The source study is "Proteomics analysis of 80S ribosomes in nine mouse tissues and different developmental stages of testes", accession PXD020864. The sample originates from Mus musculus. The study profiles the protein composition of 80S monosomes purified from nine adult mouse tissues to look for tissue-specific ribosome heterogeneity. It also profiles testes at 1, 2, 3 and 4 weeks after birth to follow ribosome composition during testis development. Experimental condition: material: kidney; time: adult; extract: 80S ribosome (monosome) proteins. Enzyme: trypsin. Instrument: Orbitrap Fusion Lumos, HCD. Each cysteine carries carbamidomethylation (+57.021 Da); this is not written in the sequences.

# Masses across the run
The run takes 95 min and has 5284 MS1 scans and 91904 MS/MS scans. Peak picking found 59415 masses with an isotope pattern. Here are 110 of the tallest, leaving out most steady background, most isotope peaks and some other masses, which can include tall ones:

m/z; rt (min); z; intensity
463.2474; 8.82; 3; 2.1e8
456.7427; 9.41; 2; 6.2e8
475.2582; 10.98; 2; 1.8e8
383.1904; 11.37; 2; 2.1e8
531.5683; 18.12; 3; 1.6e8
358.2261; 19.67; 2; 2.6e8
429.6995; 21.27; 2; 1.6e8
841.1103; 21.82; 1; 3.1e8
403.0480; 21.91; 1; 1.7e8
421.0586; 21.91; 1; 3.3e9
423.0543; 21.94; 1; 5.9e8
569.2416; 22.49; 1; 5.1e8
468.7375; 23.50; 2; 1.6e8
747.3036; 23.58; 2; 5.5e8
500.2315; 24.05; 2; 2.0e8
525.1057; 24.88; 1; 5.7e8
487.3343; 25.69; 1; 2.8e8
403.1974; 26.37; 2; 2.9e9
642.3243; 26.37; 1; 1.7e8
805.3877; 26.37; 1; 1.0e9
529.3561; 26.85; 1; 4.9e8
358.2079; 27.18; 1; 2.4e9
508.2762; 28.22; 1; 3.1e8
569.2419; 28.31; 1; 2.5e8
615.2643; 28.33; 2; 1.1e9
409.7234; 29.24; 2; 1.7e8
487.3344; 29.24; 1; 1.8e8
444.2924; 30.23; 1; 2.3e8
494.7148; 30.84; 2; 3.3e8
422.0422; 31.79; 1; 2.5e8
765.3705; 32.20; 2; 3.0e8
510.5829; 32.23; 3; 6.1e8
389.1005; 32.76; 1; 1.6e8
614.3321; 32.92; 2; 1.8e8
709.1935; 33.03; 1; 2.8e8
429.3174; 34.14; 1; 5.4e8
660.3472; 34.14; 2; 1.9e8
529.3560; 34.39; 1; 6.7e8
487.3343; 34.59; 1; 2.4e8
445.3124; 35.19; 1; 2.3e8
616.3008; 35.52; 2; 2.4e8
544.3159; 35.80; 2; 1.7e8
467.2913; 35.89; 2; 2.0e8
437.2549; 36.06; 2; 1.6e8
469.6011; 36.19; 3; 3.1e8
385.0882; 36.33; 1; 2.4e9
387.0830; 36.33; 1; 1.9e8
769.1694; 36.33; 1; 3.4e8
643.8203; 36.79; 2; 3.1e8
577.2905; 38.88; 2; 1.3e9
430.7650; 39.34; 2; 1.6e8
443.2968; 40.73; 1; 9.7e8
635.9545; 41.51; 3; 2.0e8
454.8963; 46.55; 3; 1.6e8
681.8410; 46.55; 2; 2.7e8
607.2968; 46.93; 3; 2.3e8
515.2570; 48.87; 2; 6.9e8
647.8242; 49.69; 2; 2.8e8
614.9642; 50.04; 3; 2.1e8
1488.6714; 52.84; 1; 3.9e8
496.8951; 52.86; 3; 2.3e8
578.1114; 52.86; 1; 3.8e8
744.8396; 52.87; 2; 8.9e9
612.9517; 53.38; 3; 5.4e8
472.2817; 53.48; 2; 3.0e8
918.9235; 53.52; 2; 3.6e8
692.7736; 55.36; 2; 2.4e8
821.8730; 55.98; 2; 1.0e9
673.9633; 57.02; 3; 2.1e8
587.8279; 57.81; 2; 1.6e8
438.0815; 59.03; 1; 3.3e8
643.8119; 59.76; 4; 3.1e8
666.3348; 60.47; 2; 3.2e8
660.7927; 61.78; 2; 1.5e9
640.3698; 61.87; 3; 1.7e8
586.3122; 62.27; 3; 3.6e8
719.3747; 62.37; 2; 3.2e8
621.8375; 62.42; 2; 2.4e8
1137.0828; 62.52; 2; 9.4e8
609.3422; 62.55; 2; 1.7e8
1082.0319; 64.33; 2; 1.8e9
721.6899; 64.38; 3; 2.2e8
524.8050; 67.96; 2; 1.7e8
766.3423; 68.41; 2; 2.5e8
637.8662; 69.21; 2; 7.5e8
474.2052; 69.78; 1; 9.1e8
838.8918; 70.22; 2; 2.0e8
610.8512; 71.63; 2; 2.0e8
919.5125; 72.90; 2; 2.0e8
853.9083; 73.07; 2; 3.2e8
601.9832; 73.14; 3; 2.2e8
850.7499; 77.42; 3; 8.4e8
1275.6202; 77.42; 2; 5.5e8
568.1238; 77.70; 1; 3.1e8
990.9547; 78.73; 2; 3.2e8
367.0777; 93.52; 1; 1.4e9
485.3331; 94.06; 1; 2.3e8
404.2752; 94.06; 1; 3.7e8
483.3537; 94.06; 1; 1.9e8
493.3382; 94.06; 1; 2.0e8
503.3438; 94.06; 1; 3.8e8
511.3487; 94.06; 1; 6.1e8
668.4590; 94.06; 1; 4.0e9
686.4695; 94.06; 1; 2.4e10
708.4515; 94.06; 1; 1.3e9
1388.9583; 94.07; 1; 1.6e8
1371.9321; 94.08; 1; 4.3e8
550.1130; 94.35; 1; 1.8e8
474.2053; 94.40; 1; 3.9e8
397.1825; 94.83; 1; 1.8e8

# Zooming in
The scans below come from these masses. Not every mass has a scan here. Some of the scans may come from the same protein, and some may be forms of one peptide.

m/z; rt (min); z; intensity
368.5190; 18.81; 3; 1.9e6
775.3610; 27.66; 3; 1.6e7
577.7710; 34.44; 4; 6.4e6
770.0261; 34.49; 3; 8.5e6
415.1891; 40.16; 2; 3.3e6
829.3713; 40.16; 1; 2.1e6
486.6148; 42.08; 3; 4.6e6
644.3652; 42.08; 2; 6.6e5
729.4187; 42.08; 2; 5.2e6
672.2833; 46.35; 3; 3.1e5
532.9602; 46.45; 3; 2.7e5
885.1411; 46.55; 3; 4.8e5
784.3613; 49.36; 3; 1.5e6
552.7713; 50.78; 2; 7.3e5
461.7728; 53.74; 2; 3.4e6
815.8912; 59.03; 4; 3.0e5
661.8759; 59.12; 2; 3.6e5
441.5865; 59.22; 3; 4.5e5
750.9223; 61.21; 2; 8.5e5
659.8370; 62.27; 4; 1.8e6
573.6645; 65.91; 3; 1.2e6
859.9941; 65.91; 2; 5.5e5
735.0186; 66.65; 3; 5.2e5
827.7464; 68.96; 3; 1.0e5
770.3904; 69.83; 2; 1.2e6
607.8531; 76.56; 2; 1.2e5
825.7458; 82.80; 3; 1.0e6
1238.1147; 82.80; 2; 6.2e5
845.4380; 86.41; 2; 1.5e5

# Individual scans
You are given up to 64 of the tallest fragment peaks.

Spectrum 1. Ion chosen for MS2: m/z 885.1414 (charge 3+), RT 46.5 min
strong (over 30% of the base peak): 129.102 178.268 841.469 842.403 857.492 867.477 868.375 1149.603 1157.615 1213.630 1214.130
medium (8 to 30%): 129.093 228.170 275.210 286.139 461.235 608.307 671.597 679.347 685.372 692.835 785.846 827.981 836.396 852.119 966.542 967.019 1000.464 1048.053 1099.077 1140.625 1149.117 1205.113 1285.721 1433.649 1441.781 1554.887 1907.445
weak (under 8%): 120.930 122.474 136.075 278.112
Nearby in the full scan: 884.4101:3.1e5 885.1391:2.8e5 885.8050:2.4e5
Candidates, best first:
* VKETTYYDVLGVKPNATQEELKK, probable, 90%
Source protein: DnaJ homolog subfamily A member 1 (Dnaja1, P63037)
Matched peaks:
| m/z | ion |
|---|---|
| 129.102 | y1-H2O |
| 1214.130 | y21²⁺ M+1 |
| 1157.615 | y10 |
| 1213.630 | y21²⁺ |
| 228.170 | b2 |
| 852.119 | y22³⁺ |
| 1285.721 | y11 |
| 1149.117 | y20²⁺ |
| 1048.053 | y18²⁺ |
| 966.542 | y17²⁺ |
| 1000.464 | b8 |
| 1554.887 | y14 |
| 1441.781 | y13 |
| 1205.113 | y21-NH3²⁺ |
| 275.210 | y2 |
| 136.075 | Imm-Y |

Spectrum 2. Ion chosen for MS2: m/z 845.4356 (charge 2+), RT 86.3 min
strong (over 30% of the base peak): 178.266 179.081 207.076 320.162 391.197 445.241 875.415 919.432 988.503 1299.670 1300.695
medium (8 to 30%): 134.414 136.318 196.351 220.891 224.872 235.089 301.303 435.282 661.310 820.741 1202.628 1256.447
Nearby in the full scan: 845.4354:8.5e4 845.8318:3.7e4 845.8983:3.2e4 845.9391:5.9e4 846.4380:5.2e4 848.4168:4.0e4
Candidates, best first:
* [Carbamyl]-YLAPTILTDVDPNSK, probable, 85%
Source protein: Aldehyde dehydrogenase family 3 member A2 (Aldh3a2, P47740)
Matched peaks:
| m/z | ion |
|---|---|
| 320.162 | b2 |
| 1299.670 | y12 |
| 207.076 | b1 |
| 445.241 | y4 |
| 875.415 | y8 |
| 988.503 | y9 |
| 391.197 | b3 |
| 179.081 | a1 |
| 1202.628 | y11 |

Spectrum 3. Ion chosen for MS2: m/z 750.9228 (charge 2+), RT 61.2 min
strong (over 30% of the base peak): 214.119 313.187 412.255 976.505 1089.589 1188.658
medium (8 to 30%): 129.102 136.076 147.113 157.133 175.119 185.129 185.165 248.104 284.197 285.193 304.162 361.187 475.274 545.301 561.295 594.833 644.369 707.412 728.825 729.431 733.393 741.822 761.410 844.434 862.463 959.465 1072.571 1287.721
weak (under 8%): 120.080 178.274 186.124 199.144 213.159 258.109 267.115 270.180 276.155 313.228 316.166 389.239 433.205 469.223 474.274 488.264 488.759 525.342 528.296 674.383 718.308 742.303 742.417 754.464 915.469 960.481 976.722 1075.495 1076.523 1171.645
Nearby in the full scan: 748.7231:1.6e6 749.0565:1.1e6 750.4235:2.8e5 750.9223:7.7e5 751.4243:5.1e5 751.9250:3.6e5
Candidates, best first:
* [Carbamyl]-GIVVLNTSLKEER, probable, 90%
Source protein: Aldo-keto reductase family 1 member C21 (Akr1c21, Q91WR5)
Matched peaks:
| m/z | ion |
|---|---|
| 313.187 | b3 |
| 1089.589 | y9 |
| 976.505 | y8 |
| 1188.658 | y10 |
| 214.119 | b2 |
| 412.255 | b4 |
| 644.369 | y11²⁺ |
| 862.463 | y7 |
| 594.833 | y10²⁺ |
| 545.301 | y9²⁺ |
| 175.119 | y1 |
| 304.162 | y2 |
| 761.410 | y6 |
| 1072.571 | y9-NH3 |
| 1287.721 | y11 |
| 185.165 | internal-IV-CO |
| 561.295 | y4 |
| 285.193 | a3 |
| 186.124 | a2 |
| 525.342 | b5 |
| 433.205 | y3 |
| 488.759 | y8²⁺ |
| 674.383 | y5 |
| 213.159 | internal-IV |
| 199.144 | internal-VV |

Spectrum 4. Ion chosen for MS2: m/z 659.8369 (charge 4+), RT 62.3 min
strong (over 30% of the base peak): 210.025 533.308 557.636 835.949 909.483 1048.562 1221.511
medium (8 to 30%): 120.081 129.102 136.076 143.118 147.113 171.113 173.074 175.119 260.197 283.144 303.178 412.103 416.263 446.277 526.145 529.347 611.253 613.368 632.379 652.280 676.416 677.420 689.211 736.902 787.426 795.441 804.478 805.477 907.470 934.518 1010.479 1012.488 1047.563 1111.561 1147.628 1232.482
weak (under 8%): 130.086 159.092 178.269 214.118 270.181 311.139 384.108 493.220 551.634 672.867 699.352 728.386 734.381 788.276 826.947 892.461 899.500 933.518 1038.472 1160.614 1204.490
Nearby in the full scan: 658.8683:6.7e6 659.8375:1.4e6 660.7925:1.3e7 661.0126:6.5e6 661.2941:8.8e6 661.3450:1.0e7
Candidates, best first:
* REDIFYTSKVWCTSLHPELVR, uncertain, 60%
Source protein: Aldo-keto reductase family 1 member C21 (Akr1c21, Q91WR5), if the peptide is right
Matched peaks:
| m/z | ion |
|---|---|
| 136.076 | Imm-Y |
| 613.368 | y5 |
| 1012.488 | b8 |
| 175.119 | y1 |
| 120.081 | Imm-F |
| 933.518 | y8-NH3 |
| 699.352 | y11²⁺ |
| 159.092 | Imm-W |
Probable co-eluting peptide: GIVNEQFLLQR, 2+, precursor 658.87. Ions: b2 171.113, b3 270.181, y2 303.178, y3 416.263, y4 529.347, y5 676.416, y6 804.478, y8 1047.563

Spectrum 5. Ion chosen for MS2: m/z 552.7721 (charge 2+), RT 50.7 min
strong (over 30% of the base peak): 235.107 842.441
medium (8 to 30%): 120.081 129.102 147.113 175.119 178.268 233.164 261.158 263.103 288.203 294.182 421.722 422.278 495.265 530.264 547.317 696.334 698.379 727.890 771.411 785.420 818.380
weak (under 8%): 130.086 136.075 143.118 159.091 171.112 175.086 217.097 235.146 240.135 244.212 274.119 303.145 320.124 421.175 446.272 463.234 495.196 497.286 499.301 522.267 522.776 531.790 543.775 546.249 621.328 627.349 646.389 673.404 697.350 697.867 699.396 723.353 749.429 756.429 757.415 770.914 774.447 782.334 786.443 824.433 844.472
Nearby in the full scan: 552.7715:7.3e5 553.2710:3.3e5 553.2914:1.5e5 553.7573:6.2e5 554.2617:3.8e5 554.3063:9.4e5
Candidates, best first:
* DFGSFEKFK, secure, 99%
Source protein: Superoxide dismutase [Mn], mitochondrial (Sod2, P09671)
Matched peaks:
| m/z | ion |
|---|---|
| 235.107 | a2 |
| 842.441 | y7 |
| 120.081 | Imm-F |
| 263.103 | b2 |
| 129.102 | y1-H2O |
| 785.420 | y6 |
| 147.113 | y1 |
| 422.278 | y3 |
| 421.722 | y7²⁺ |
| 294.182 | y2 |
| 320.124 | b3 |
| 421.175 | internal-GSFE |
| 130.086 | y1-NH3 |
| 824.433 | y7-H2O |

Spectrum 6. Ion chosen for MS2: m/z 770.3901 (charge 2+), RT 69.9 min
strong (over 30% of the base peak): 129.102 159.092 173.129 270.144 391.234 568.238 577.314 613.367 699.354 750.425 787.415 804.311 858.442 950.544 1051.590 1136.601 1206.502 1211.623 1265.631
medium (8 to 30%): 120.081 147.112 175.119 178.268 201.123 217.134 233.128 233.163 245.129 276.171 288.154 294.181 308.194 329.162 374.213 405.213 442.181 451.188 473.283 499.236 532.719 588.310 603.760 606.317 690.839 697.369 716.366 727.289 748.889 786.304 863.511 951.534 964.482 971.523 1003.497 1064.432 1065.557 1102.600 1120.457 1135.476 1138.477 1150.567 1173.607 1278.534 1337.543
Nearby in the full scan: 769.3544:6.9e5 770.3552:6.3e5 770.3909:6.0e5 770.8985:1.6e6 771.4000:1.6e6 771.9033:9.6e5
Candidates, best first:
* [Carbamyl]-VWCTSLHPELVR, probable, 85%
Source protein: Aldo-keto reductase family 1 member C21 (Akr1c21, Q91WR5)
Matched peaks:
| m/z | ion |
|---|---|
| 613.367 | y5 |
| 750.425 | y6 |
| 699.354 | y11²⁺ |
| 159.092 | Imm-W |
| 1051.590 | y9 |
| 950.544 | y8 |
| 1211.623 | y10 |
| 175.119 | y1 |
| 606.317 | y10²⁺ |
| 863.511 | y7 |
| 690.839 | y11-NH3²⁺ |
| 329.162 | b2 |

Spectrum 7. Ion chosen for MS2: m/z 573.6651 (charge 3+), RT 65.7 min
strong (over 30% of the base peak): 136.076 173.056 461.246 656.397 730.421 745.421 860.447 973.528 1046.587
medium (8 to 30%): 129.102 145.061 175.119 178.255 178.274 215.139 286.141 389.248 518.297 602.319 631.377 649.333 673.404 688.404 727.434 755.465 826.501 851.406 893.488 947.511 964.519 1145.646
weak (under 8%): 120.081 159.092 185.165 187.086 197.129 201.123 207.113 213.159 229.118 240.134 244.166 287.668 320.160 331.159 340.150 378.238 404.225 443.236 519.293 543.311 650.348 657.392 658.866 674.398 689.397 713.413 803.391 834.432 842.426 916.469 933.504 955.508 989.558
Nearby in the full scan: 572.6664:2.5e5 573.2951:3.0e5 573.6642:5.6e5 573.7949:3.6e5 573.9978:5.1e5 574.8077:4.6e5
Candidates, best first:
* SKDIVLVAYGVLGTQR, secure, 99%
Source protein: Aldo-keto reductase family 1 member C21 (Akr1c21, Q91WR5)
Matched peaks:
| m/z | ion |
|---|---|
| 461.246 | y4 |
| 730.421 | y7 |
| 136.076 | Imm-Y |
| 1046.587 | b10 |
| 656.397 | b6 |
| 826.501 | b8 |
| 893.488 | y8 |
| 755.465 | b7 |
| 964.519 | y9 |
| 673.404 | y6 |
| 175.119 | y1 |
| 1145.646 | b11 |
| 404.225 | y3 |
| 443.236 | y4-H2O |
| 543.311 | b5 |
| 989.558 | b9 |
| 229.118 | internal-DI |
| 378.238 | b7²⁺ |
| 213.159 | internal-IV |
| 185.165 | internal-IV-CO |
| 201.123 | internal-DI-CO |
| 320.160 | internal-YGV |
| 287.668 | y5²⁺ |
| 331.159 | b3 |

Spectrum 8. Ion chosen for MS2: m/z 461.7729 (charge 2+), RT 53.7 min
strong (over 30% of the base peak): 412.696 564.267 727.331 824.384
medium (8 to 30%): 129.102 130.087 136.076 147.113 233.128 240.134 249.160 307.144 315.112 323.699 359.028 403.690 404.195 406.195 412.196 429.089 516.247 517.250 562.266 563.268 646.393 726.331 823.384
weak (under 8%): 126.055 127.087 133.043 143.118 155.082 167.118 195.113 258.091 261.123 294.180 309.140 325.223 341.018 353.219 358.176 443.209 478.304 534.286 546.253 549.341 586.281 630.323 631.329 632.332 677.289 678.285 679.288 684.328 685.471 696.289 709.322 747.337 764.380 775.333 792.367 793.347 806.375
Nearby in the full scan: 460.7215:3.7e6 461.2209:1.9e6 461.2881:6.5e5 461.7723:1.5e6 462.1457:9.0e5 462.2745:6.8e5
Candidates, best first:
* YIPAAIFK, secure, 99%
Source protein: Aldo-keto reductase family 1 member C21 (Akr1c21, Q91WR5)
Matched peaks:
| m/z | ion |
|---|---|
| 646.393 | y6 |
| 249.160 | a2 |
| 136.076 | Imm-Y |
| 147.113 | y1 |
| 129.102 | y1-H2O |
| 323.699 | y6²⁺ |
| 130.087 | y1-NH3 |
| 549.341 | y5 |
| 294.180 | y2 |
| 478.304 | y4 |

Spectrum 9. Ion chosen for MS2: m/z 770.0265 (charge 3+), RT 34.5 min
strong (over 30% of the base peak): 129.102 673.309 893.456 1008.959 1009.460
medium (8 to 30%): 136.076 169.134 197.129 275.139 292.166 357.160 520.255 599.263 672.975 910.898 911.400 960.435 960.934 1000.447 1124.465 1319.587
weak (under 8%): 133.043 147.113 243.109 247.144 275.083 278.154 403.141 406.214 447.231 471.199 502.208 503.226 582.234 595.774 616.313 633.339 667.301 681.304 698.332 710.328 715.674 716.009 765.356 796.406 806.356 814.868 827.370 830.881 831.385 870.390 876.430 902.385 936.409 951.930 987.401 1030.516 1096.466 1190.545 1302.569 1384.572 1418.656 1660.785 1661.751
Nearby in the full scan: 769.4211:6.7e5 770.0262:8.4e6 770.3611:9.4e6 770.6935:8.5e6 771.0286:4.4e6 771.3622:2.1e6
Candidates, best first:
* YKPVCNQVECHPYLNQMK, secure, 99%
Source protein: Aldo-keto reductase family 1 member C21 (Akr1c21, Q91WR5)
Matched peaks:
| m/z | ion |
|---|---|
| 129.102 | y1-H2O |
| 1009.460 | y16²⁺ M+1 |
| 1008.959 | y16²⁺ |
| 893.456 | y7 |
| 673.309 | y16³⁺ M+1 |
| 911.400 | y14²⁺ M+1 |
| 292.166 | b2 |
| 910.898 | y14²⁺ |
| 672.975 | y16³⁺ |
| 960.934 | y15²⁺ M+1 |
| 1319.587 | y10 |
| 520.255 | y4 |
| 136.076 | Imm-Y |
| 1000.447 | y16-NH3²⁺ |
| 275.139 | b2-NH3 |
| 357.160 | internal-PVC |
| 599.263 | internal-PVCNQ |
| 960.435 | y15²⁺ |
| 633.339 | y5 |
| 716.009 | y17³⁺ M+1 |
| 831.385 | y13²⁺ M+1 |
| 1190.545 | y9 |
| 1030.516 | y8 |
| 278.154 | y2 |
| 698.332 | internal-PVCNQV |
| 902.385 | y14-NH3²⁺ |
| 403.141 | internal-CNQ |
| 147.113 | y1 |
| 1418.656 | y11 |
| 447.231 | y7²⁺ |
| 830.881 | y13²⁺ |
| 715.674 | y17³⁺ |
| 796.406 | y6 |
| 502.208 | internal-VCNQ |
| 471.199 | internal-PVCN |
| 876.430 | y7-NH3 |
| 406.214 | y3 |
| 951.930 | b15²⁺ |
| 503.226 | y4-NH3 |
| 616.313 | y5-NH3 |
| 1302.569 | y10-NH3 |
| 133.043 | Imm-C(cam) |
| 595.774 | y9²⁺ |

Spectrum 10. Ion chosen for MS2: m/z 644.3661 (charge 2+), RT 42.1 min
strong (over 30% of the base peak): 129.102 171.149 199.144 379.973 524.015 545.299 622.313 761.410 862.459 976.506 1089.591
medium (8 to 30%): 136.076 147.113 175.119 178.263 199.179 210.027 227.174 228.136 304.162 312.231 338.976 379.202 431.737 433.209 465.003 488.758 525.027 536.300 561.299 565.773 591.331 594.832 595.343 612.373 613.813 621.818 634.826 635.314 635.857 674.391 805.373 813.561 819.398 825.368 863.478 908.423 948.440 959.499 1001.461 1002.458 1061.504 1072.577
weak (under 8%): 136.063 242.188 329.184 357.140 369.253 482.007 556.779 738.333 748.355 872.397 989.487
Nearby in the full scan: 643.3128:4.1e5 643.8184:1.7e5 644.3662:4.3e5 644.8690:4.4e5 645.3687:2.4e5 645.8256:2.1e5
Compared with scan 3, this peptide measures about 213.11 Da lighter. Recurring here: scan 3's y5, y6, y7, y8, y8²⁺, y9, y9²⁺ and y10²⁺. Moved by the same mass: scan 3's b4 to 199.144 (b2 here), b5 to 312.231 (b3 here).
Candidates, best first:
* VVLNTSLKEER, secure, 99%
Source protein: Aldo-keto reductase family 1 member C21 (Akr1c21, Q91WR5)
Matched peaks:
| m/z | ion |
|---|---|
| 1089.591 | y9 |
| 545.299 | y9²⁺ |
| 976.506 | y8 |
| 171.149 | a2 |
| 199.144 | b2 |
| 862.459 | y7 |
| 761.410 | y6 |
| 594.832 | y10²⁺ |
| 304.162 | y2 |
| 488.758 | y8²⁺ |
| 561.299 | y4 |
| 175.119 | y1 |
| 635.857 | parent-NH3²⁺ |
| 1072.577 | y9-NH3 |
| 536.300 | y9-H2O²⁺ |
| 228.136 | internal-LN |
| 433.209 | y3 |
| 312.231 | b3 |
| 674.391 | y5 |
| 431.737 | y7²⁺ |
| 329.184 | y5-NH3²⁺ |
| 242.188 | internal-LK |

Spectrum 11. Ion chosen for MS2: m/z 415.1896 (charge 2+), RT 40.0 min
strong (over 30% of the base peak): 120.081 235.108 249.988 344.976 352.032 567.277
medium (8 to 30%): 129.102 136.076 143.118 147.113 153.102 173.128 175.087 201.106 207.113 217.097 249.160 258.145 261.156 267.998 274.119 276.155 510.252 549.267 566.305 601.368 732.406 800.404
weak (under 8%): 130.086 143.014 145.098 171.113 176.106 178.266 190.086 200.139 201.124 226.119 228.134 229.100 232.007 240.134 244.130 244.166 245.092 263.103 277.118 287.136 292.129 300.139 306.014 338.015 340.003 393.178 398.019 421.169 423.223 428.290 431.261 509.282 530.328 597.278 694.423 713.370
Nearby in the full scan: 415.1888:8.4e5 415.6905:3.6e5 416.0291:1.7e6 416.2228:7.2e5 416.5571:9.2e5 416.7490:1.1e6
Against scan 5, this peptide measures about 275.17 Da lighter. Shared peaks include that scan's b2 and y1. Shifted by that mass: scan 5's y6 to 510.252 (y4 here), y7 to 567.277 (y5 here).
Candidates, best first:
* DFGSFEK, secure, 99%
Source protein: Superoxide dismutase [Mn], mitochondrial (Sod2, P09671)
Matched peaks:
| m/z | ion |
|---|---|
| 235.108 | a2 |
| 567.277 | y5 |
| 120.081 | Imm-F |
| 147.113 | y1 |
| 129.102 | y1-H2O |
| 258.145 | y2-H2O |
| 276.155 | y2 |
| 510.252 | y4 |
| 549.267 | y5-H2O |
| 423.223 | y3 |
| 130.086 | y1-NH3 |
| 263.103 | b2 |
| 292.129 | a3 |
| 421.169 | internal-GSFE |
| 245.092 | b2-H2O |

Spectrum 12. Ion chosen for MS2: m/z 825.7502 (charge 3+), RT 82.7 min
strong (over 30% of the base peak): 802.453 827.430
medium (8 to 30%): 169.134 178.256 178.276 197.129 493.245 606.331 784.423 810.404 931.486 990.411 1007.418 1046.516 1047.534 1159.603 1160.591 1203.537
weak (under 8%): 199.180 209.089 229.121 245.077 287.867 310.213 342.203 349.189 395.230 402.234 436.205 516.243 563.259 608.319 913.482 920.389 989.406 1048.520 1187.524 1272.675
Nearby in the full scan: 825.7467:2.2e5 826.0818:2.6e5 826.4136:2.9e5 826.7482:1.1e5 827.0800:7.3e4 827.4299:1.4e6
Candidates, best first:
* YGGWVDQNSPVLLDEPVLGSMAK, probable, 90%
Source protein: Aldo-keto reductase family 1 member C21 (Akr1c21, Q91WR5)
Matched peaks:
| m/z | ion |
|---|---|
| 802.453 | y8 |
| 1046.516 | y10 |
| 784.423 | y8-H2O |
| 1159.603 | y11 |
| 493.245 | y5 |
| 1203.537 | b11 |
| 931.486 | y9 |
| 606.331 | y6 |
| 169.134 | internal-PV-CO |
| 1007.418 | b9 |
| 197.129 | internal-PV |
| 989.406 | b9-H2O |
| 245.077 | internal-DE |
| 310.213 | internal-PVL |
| 563.259 | b5 |
| 1272.675 | y12 |
| 342.203 | internal-LLD |
| 913.482 | y9-H2O |
| 920.389 | b8 |
| 349.189 | y3 |

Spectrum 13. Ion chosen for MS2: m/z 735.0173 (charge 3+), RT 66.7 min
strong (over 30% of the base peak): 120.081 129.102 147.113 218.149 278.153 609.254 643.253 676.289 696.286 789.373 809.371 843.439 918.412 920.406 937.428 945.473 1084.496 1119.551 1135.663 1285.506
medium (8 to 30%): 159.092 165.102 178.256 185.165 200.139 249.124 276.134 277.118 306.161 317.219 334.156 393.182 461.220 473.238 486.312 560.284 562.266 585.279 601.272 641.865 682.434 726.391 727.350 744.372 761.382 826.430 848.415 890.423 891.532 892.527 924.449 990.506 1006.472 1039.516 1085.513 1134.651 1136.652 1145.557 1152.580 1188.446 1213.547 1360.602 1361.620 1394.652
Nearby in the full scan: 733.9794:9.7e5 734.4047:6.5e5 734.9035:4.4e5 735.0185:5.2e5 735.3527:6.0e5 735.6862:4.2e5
Candidates, best first:
* IKENMQVFEFQLSSEDMK, secure, 99%
Source protein: Aldo-keto reductase family 1 member C21 (Akr1c21, Q91WR5)
Matched peaks:
| m/z | ion |
|---|---|
| 696.286 | y6 |
| 809.371 | y7 |
| 120.081 | Imm-F |
| 843.439 | b7 |
| 129.102 | y1-H2O |
| 1084.496 | y9 |
| 1119.551 | b9 |
| 920.406 | y8-NH3 |
| 937.428 | y8 |
| 278.153 | y2 |
| 147.113 | y1 |
| 609.254 | y5 |
| 276.134 | internal-FQ |
| 744.372 | b6 |
| 277.118 | internal-FE |
| 249.124 | internal-FE-CO |
| 1213.547 | y10 |
| 393.182 | y3 |
| 990.506 | b8 |
| 727.350 | b6-NH3 |
| 560.284 | b9²⁺ |
| 1360.602 | y11 |

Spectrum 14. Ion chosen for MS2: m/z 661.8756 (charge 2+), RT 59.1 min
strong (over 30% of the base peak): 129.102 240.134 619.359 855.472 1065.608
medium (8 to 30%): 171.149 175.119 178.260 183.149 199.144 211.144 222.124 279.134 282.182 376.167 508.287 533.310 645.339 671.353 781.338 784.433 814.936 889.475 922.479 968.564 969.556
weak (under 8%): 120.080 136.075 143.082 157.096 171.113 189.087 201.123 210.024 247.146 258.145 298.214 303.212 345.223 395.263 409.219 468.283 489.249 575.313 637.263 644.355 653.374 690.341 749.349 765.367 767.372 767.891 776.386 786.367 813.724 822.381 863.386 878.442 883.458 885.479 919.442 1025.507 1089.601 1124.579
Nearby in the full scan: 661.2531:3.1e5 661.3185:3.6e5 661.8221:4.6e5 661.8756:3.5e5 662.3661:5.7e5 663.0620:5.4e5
Candidates, best first:
* EKPLALYVFSR, secure, 99%
Source protein: Aldehyde dehydrogenase family 3 member A2 (Aldh3a2, P47740)
Matched peaks:
| m/z | ion |
|---|---|
| 1065.608 | y9 |
| 855.472 | y7 |
| 240.134 | b2-H2O |
| 671.353 | y5 |
| 784.433 | y6 |
| 533.310 | y9²⁺ |
| 183.149 | internal-PL-CO |
| 175.119 | y1 |
| 968.564 | y8 |
| 282.182 | internal-PLA |
| 211.144 | internal-PL |
| 508.287 | y4 |
| 120.080 | Imm-F |
| 136.075 | Imm-Y |
| 409.219 | y3 |
| 395.263 | internal-PLAL |
| 258.145 | b2 |
| 298.214 | internal-LAL |
| 247.146 | internal-VF |
| 468.283 | b4 |

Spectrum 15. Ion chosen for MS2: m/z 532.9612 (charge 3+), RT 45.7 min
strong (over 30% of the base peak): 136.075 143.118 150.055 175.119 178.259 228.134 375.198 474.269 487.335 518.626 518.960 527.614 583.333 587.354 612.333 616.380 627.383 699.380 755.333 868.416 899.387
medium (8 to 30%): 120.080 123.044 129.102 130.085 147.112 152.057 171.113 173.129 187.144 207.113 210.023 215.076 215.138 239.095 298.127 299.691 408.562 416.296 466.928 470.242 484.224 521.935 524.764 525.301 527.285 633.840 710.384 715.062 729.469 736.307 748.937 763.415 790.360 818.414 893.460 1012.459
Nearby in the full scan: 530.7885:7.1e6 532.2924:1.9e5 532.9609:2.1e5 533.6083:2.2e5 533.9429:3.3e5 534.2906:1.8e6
Candidates, best first:
* [Carbamyl]-GGGEPKGELLEAIKR, favoured, 70%
Source protein: Superoxide dismutase [Mn], mitochondrial (Sod2, P09671), if the peptide is right
Matched peaks:
| m/z | ion |
|---|---|
| 616.380 | y5 |
| 175.119 | y1 |
| 487.335 | y4 |
| 627.383 | y11²⁺ |
| 755.333 | b8 |
| 868.416 | b9 |
| 527.285 | parent-NH3³⁺ |
| 748.937 | y14²⁺ |
| 215.076 | b3 |
| 299.691 | y5-H2O²⁺ |
| 525.301 | internal-PKGEL |
| 729.469 | y6 |
| 416.296 | y3 |

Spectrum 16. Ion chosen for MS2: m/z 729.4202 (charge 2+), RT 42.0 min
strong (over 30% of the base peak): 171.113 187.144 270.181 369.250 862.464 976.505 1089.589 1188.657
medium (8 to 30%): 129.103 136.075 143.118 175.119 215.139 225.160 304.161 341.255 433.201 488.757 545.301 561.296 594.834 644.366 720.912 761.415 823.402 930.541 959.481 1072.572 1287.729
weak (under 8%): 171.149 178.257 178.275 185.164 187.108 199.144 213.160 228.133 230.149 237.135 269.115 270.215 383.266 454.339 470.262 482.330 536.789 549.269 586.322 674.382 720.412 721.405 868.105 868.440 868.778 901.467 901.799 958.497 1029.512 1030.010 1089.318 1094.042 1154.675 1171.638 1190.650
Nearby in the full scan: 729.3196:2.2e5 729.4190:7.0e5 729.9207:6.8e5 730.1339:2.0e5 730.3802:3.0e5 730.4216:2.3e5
Against scan 3, this peptide measures about 43.01 Da lighter. Recurring here: scan 3's y8, y8²⁺, y9, y9²⁺, y10, y10²⁺, y11 and y11²⁺. Shifted by that mass: scan 3's b2 to 171.113, b3 to 270.181, b4 to 369.250, b5 to 482.330.
Candidates, best first:
* GIVVLNTSLKEER, secure, 99%
Source protein: Aldo-keto reductase family 1 member C21 (Akr1c21, Q91WR5)
Matched peaks:
| m/z | ion |
|---|---|
| 270.181 | b3 |
| 976.505 | y8 |
| 1089.589 | y9 |
| 1188.657 | y10 |
| 369.250 | b4 |
| 171.113 | b2 |
| 862.464 | y7 |
| 594.834 | y10²⁺ |
| 644.366 | y11²⁺ |
| 304.161 | y2 |
| 545.301 | y9²⁺ |
| 761.415 | y6 |
| 143.118 | a2 |
| 959.481 | y8-NH3 |
| 1072.572 | y9-NH3 |
| 175.119 | y1 |
| 1287.729 | y11 |
| 720.912 | parent-NH3²⁺ |
| 488.757 | y8²⁺ |
| 561.296 | y4 |
| 341.255 | a4 |
| 433.201 | y3 |
| 1171.638 | y10-NH3 |
| 199.144 | internal-VV |
| 171.149 | internal-VV-CO |
| 482.330 | b5 |
| 674.382 | y5 |
| 958.497 | y8-H2O |
| 213.160 | internal-IV |
| 1154.675 | b11 |
| 454.339 | a5 |
| 228.133 | internal-LN |
| 720.412 | parent-H2O²⁺ |
| 536.789 | y9-NH3²⁺ |
| 586.322 | y10-NH3²⁺ |
| 185.164 | internal-IV-CO |

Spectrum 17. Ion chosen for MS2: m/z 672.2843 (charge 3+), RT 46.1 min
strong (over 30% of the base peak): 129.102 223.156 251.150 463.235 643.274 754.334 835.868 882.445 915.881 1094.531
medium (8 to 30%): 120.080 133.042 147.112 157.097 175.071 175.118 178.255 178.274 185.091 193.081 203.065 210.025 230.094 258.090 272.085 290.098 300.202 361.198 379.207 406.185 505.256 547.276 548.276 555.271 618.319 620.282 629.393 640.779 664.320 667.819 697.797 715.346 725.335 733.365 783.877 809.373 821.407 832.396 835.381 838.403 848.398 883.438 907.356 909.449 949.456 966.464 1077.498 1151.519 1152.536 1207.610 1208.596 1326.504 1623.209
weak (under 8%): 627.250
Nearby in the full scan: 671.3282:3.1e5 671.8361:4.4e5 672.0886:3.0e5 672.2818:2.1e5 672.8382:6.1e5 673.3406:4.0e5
Candidates, best first:
* SPCYIDRDCDLDVACR, secure, 99%
Source protein: Aldehyde dehydrogenase family 3 member A2 (Aldh3a2, P47740)
Matched peaks:
| m/z | ion |
|---|---|
| 835.868 | y13²⁺ |
| 915.881 | y14²⁺ |
| 643.274 | y15³⁺ |
| 754.334 | y12²⁺ |
| 157.097 | a2 |
| 697.797 | y11²⁺ |
| 505.256 | y4 |
| 620.282 | y5 |
| 733.365 | y6 |
| 133.042 | Imm-C(cam) |
| 185.091 | b2 |
| 907.356 | y14-NH3²⁺ |
| 175.118 | y1 |
| 715.346 | y6-H2O |
| 406.185 | y3 |
| 848.398 | y7 |
Probable co-eluting peptide: HLQQLFDMGQK, 2+, precursor 672.84. Ions: y1 147.112, b2 251.150, b3 379.207, y4 463.235, b7 882.445, y9 1094.531, y10 1207.610

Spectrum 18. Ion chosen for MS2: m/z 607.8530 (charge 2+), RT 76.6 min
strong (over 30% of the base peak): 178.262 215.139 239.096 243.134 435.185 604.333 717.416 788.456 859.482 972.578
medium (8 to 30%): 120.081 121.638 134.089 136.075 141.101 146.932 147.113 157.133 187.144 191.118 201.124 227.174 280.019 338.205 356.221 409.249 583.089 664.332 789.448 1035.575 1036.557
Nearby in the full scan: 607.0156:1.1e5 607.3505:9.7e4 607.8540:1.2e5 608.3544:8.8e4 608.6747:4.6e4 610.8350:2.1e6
Candidates, best first:
* EILAAIAADLSK, secure, 99%
Source protein: Aldehyde dehydrogenase family 3 member A2 (Aldh3a2, P47740)
Matched peaks:
| m/z | ion |
|---|---|
| 215.139 | a2 |
| 859.482 | y9 |
| 243.134 | b2 |
| 604.333 | y6 |
| 788.456 | y8 |
| 717.416 | y7 |
| 972.578 | y10 |
| 338.205 | b3-H2O |
| 409.249 | b4-H2O |
| 201.124 | internal-LS |
| 356.221 | b3 |
| 147.113 | y1 |

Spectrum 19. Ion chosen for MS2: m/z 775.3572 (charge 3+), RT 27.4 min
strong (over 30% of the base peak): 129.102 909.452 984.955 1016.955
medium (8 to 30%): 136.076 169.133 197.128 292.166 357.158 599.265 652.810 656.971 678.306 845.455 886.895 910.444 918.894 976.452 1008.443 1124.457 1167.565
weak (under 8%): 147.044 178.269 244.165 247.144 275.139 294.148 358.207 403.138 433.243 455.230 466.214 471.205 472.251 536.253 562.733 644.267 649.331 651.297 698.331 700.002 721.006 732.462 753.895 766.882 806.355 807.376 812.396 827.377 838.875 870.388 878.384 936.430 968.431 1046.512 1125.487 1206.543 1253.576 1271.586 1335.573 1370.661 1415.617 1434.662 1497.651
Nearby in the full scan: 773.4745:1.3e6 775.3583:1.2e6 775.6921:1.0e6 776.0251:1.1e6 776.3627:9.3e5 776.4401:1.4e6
Against scan 9, this peptide measures about 15.99 Da heavier. Recurring here: that scan's b2. Moved by the same mass: scan 9's y2 to 294.148, y4 to 536.253, y5 to 649.331, y6 to 812.396, y7 to 909.452.
Candidates, best first:
* YKPVCNQVECHPYLNQM[Oxidation]K, secure, 99%
Source protein: Aldo-keto reductase family 1 member C21 (Akr1c21, Q91WR5)
Matched peaks:
| m/z | ion |
|---|---|
| 129.102 | y1-H2O |
| 1016.955 | y16²⁺ |
| 984.955 | y16-CH4SO²⁺ |
| 909.452 | y7 |
| 678.306 | y16³⁺ |
| 918.894 | y14²⁺ |
| 292.166 | b2 |
| 845.455 | y7-CH4SO |
| 886.895 | y14-CH4SO²⁺ |
| 1008.443 | y16-NH3²⁺ |
| 136.076 | Imm-Y |
| 599.265 | internal-PVCNQ |
| 357.158 | internal-PVC |
| 455.230 | y7²⁺ |
| 1335.573 | y10 |
| 275.139 | b2-NH3 |
| 968.431 | y15²⁺ |
| 472.251 | y4-CH4SO |
| 536.253 | y4 |
| 838.875 | y13²⁺ |
| 698.331 | internal-PVCNQV |
| 649.331 | y5 |
| 1370.661 | y11-CH4SO |
| 471.205 | internal-PVCN |
| 294.148 | y2 |
| 1046.512 | y8 |
| 812.396 | y6 |
| 1206.543 | y9 |
| 403.138 | internal-CNQ |
| 358.207 | y3-CH4SO |
| 721.006 | y17³⁺ |
| 1271.586 | y10-CH4SO |
| 936.430 | y15-CH4SO²⁺ |
| 1415.617 | b11 |
| 1434.662 | y11 |

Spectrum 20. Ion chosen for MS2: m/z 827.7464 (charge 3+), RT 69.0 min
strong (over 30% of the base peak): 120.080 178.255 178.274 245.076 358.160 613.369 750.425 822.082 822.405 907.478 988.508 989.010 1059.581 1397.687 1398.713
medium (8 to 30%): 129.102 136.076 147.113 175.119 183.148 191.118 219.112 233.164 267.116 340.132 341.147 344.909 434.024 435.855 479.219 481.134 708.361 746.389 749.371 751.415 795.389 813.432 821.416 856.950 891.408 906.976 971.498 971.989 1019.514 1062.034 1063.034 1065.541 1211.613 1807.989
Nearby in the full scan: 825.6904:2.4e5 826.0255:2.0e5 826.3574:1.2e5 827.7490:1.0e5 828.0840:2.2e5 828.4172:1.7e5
Candidates, best first:
* EDIFYTSKVWCTSLHPELVR as its M+1 isotope, probable, 90%
Source protein: Aldo-keto reductase family 1 member C21 (Akr1c21, Q91WR5)
Matched peaks:
| m/z | ion |
|---|---|
| 613.369 | y5 |
| 989.010 | y16²⁺ M+1 |
| 245.076 | b2 |
| 750.425 | y6 |
| 120.080 | Imm-F |
| 358.160 | b3 |
| 988.508 | y16²⁺ |
| 907.478 | y15²⁺ M+1 |
| 1397.687 | y11 |
| 906.976 | y15²⁺ |
| 1211.613 | y10 |
| 175.119 | y1 |
| 708.361 | y17³⁺ |
| 821.416 | parent-H2O³⁺ |
| 1062.034 | y17²⁺ |
| 136.076 | Imm-Y |
| 1065.541 | b9-H2O |

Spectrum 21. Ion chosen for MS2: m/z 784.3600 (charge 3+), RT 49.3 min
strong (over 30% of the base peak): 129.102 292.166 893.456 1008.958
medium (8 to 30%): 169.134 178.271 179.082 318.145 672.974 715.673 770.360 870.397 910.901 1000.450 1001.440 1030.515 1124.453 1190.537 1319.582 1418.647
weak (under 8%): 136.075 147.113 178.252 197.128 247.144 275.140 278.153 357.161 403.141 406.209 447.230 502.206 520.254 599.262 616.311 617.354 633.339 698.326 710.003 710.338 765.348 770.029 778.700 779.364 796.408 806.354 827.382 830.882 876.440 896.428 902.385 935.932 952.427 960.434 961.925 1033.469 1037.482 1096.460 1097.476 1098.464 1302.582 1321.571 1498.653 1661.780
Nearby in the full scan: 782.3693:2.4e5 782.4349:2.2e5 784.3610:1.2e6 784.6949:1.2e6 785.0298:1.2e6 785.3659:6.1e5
Relative to scan 9, this peptide measures about 43.00 Da heavier. Shared peaks include that scan's y10, y11, y13²⁺, y14²⁺, y15²⁺, y16²⁺, y16³⁺ and y17³⁺.
Candidates, best first:
* [Carbamyl]-YKPVCNQVECHPYLNQMK, favoured, 70%
* YK[Carbamyl]PVCNQVECHPYLNQMK, outside chance, 15%
These differ only in where the modification sits.
Source protein: Aldo-keto reductase family 1 member C21 (Akr1c21, Q91WR5)
Matched peaks (first sequence):
| m/z | ion |
|---|---|
| 129.102 | y1-H2O |
| 1008.958 | y16²⁺ |
| 893.456 | y7 |
| 910.901 | y14²⁺ |
| 672.974 | y16³⁺ |
| 1000.450 | y16-NH3²⁺ |
| 715.673 | y17³⁺ |
| 1319.582 | y10 |
| 318.145 | b2-NH3 |
| 179.082 | a1 |
| 169.134 | internal-PV-CO |
| 1190.537 | y9 |
| 1030.515 | y8 |
| 1418.647 | y11 |
| 960.434 | y15²⁺ |
| 278.153 | y2 |
| 136.075 | Imm-Y |
| 520.254 | y4 |
| 357.161 | internal-PVC |
| 147.113 | y1 |
| 197.128 | internal-PV |
| 765.348 | y12-NH3²⁺ |
| 447.230 | y7²⁺ |
| 599.262 | internal-PVCNQ |
| 796.408 | y6 |
| 633.339 | y5 |
| 902.385 | y14-NH3²⁺ |
| 698.326 | internal-PVCNQV |
| 830.882 | y13²⁺ |
| 616.311 | y5-NH3 |
| 403.141 | internal-CNQ |
| 1321.571 | b10 |
| 502.206 | internal-VCNQ |
| 876.440 | y7-NH3 |
| 406.209 | y3 |

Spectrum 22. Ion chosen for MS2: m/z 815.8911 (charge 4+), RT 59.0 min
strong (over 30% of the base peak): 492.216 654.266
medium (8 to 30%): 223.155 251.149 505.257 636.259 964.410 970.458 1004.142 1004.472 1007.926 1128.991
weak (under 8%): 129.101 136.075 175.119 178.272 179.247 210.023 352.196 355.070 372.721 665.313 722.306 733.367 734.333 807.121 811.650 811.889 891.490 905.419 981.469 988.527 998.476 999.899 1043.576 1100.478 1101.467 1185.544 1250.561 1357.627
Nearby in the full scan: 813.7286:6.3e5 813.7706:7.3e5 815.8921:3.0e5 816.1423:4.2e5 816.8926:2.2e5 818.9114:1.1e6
Against scan 17, the neutral mass is about 1245.70 Da heavier. Shared peaks include scan 17's y1, y4 and y6.
Candidates, best first:
* HLTPVTLELGGKSPCYIDRDCDLDVACR, probable, 90%
Source protein: Aldehyde dehydrogenase family 3 member A2 (Aldh3a2, P47740)
Matched peaks:
| m/z | ion |
|---|---|
| 251.149 | b2 |
| 1128.991 | y19²⁺ |
| 1004.472 | y26³⁺ M+1 |
| 1007.926 | y16²⁺ |
| 223.155 | a2 |
| 964.410 | y15²⁺ |
| 970.458 | y25³⁺ |
| 1004.142 | y26³⁺ |
| 505.257 | y4 |
| 891.490 | b8 |
| 352.196 | b3 |
| 1100.478 | y18²⁺ |
| 1043.576 | b10-H2O |
| 811.650 | parent-NH3⁴⁺ |
| 1185.544 | y20²⁺ |
| 733.367 | y6 |
| 372.721 | b7-H2O²⁺ |
| 175.119 | y1 |
| 136.075 | Imm-Y |

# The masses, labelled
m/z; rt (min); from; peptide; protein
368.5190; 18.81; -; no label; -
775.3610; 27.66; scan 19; YKPVCNQVECHPYLNQM[Oxidation]K; Akr1c21
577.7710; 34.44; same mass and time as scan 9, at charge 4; YKPVCNQVECHPYLNQMK; Akr1c21
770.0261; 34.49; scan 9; YKPVCNQVECHPYLNQMK; Akr1c21
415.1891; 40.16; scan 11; DFGSFEK; Sod2
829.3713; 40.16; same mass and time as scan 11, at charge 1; DFGSFEK; Sod2
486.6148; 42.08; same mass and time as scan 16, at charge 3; GIVVLNTSLKEER; Akr1c21
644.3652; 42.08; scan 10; VVLNTSLKEER; Akr1c21
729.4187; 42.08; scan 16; GIVVLNTSLKEER; Akr1c21
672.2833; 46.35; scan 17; SPCYIDRDCDLDVACR; Aldh3a2
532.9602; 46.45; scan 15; [Carbamyl]-GGGEPKGELLEAIKR (uncertain); Sod2, if the peptide is right
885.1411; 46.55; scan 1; VKETTYYDVLGVKPNATQEELKK; Dnaja1
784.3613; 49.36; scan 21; [Carbamyl]-YKPVCNQVECHPYLNQMK (site uncertain); Akr1c21
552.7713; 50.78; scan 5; DFGSFEKFK; Sod2
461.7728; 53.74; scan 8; YIPAAIFK; Akr1c21
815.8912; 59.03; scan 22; HLTPVTLELGGKSPCYIDRDCDLDVACR; Aldh3a2
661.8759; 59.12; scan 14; EKPLALYVFSR; Aldh3a2
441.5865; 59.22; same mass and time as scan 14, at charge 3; EKPLALYVFSR; Aldh3a2
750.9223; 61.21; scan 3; [Carbamyl]-GIVVLNTSLKEER; Akr1c21
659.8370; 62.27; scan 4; REDIFYTSKVWCTSLHPELVR (uncertain); Akr1c21, if the peptide is right
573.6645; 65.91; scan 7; SKDIVLVAYGVLGTQR; Akr1c21
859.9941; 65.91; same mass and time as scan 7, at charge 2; SKDIVLVAYGVLGTQR; Akr1c21
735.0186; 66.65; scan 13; IKENMQVFEFQLSSEDMK; Akr1c21
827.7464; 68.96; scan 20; EDIFYTSKVWCTSLHPELVR as its M+1 isotope; Akr1c21
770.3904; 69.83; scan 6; [Carbamyl]-VWCTSLHPELVR; Akr1c21
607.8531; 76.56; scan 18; EILAAIAADLSK; Aldh3a2
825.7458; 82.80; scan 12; YGGWVDQNSPVLLDEPVLGSMAK; Akr1c21
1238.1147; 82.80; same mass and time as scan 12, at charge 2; YGGWVDQNSPVLLDEPVLGSMAK; Akr1c21
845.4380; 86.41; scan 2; [Carbamyl]-YLAPTILTDVDPNSK; Aldh3a2

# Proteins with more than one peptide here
- Scans 2, 14, 17, 18 and 22: 5 peptides of Aldehyde dehydrogenase family 3 member A2 (Aldh3a2, P47740). These scans cover residues 40-51, 200-227, 312-326 and 356-366 of its 484 residues.
- Scans 3, 6, 7, 8, 9, 10, 12, 13, 16, 19, 20 and 21: 9 peptides of Aldo-keto reductase family 1 member C21 (Akr1c21, Q91WR5). These scans cover residues 77-96, 184-201, 208-246, 264-294 and 305-312 of its 323 residues. Scan 4 may belong here too.
- Scans 5 and 11: 2 peptides of Superoxide dismutase [Mn], mitochondrial (Sod2, P09671). These scans cover residues 124-132 of its 222 residues. Scan 15 may belong here too.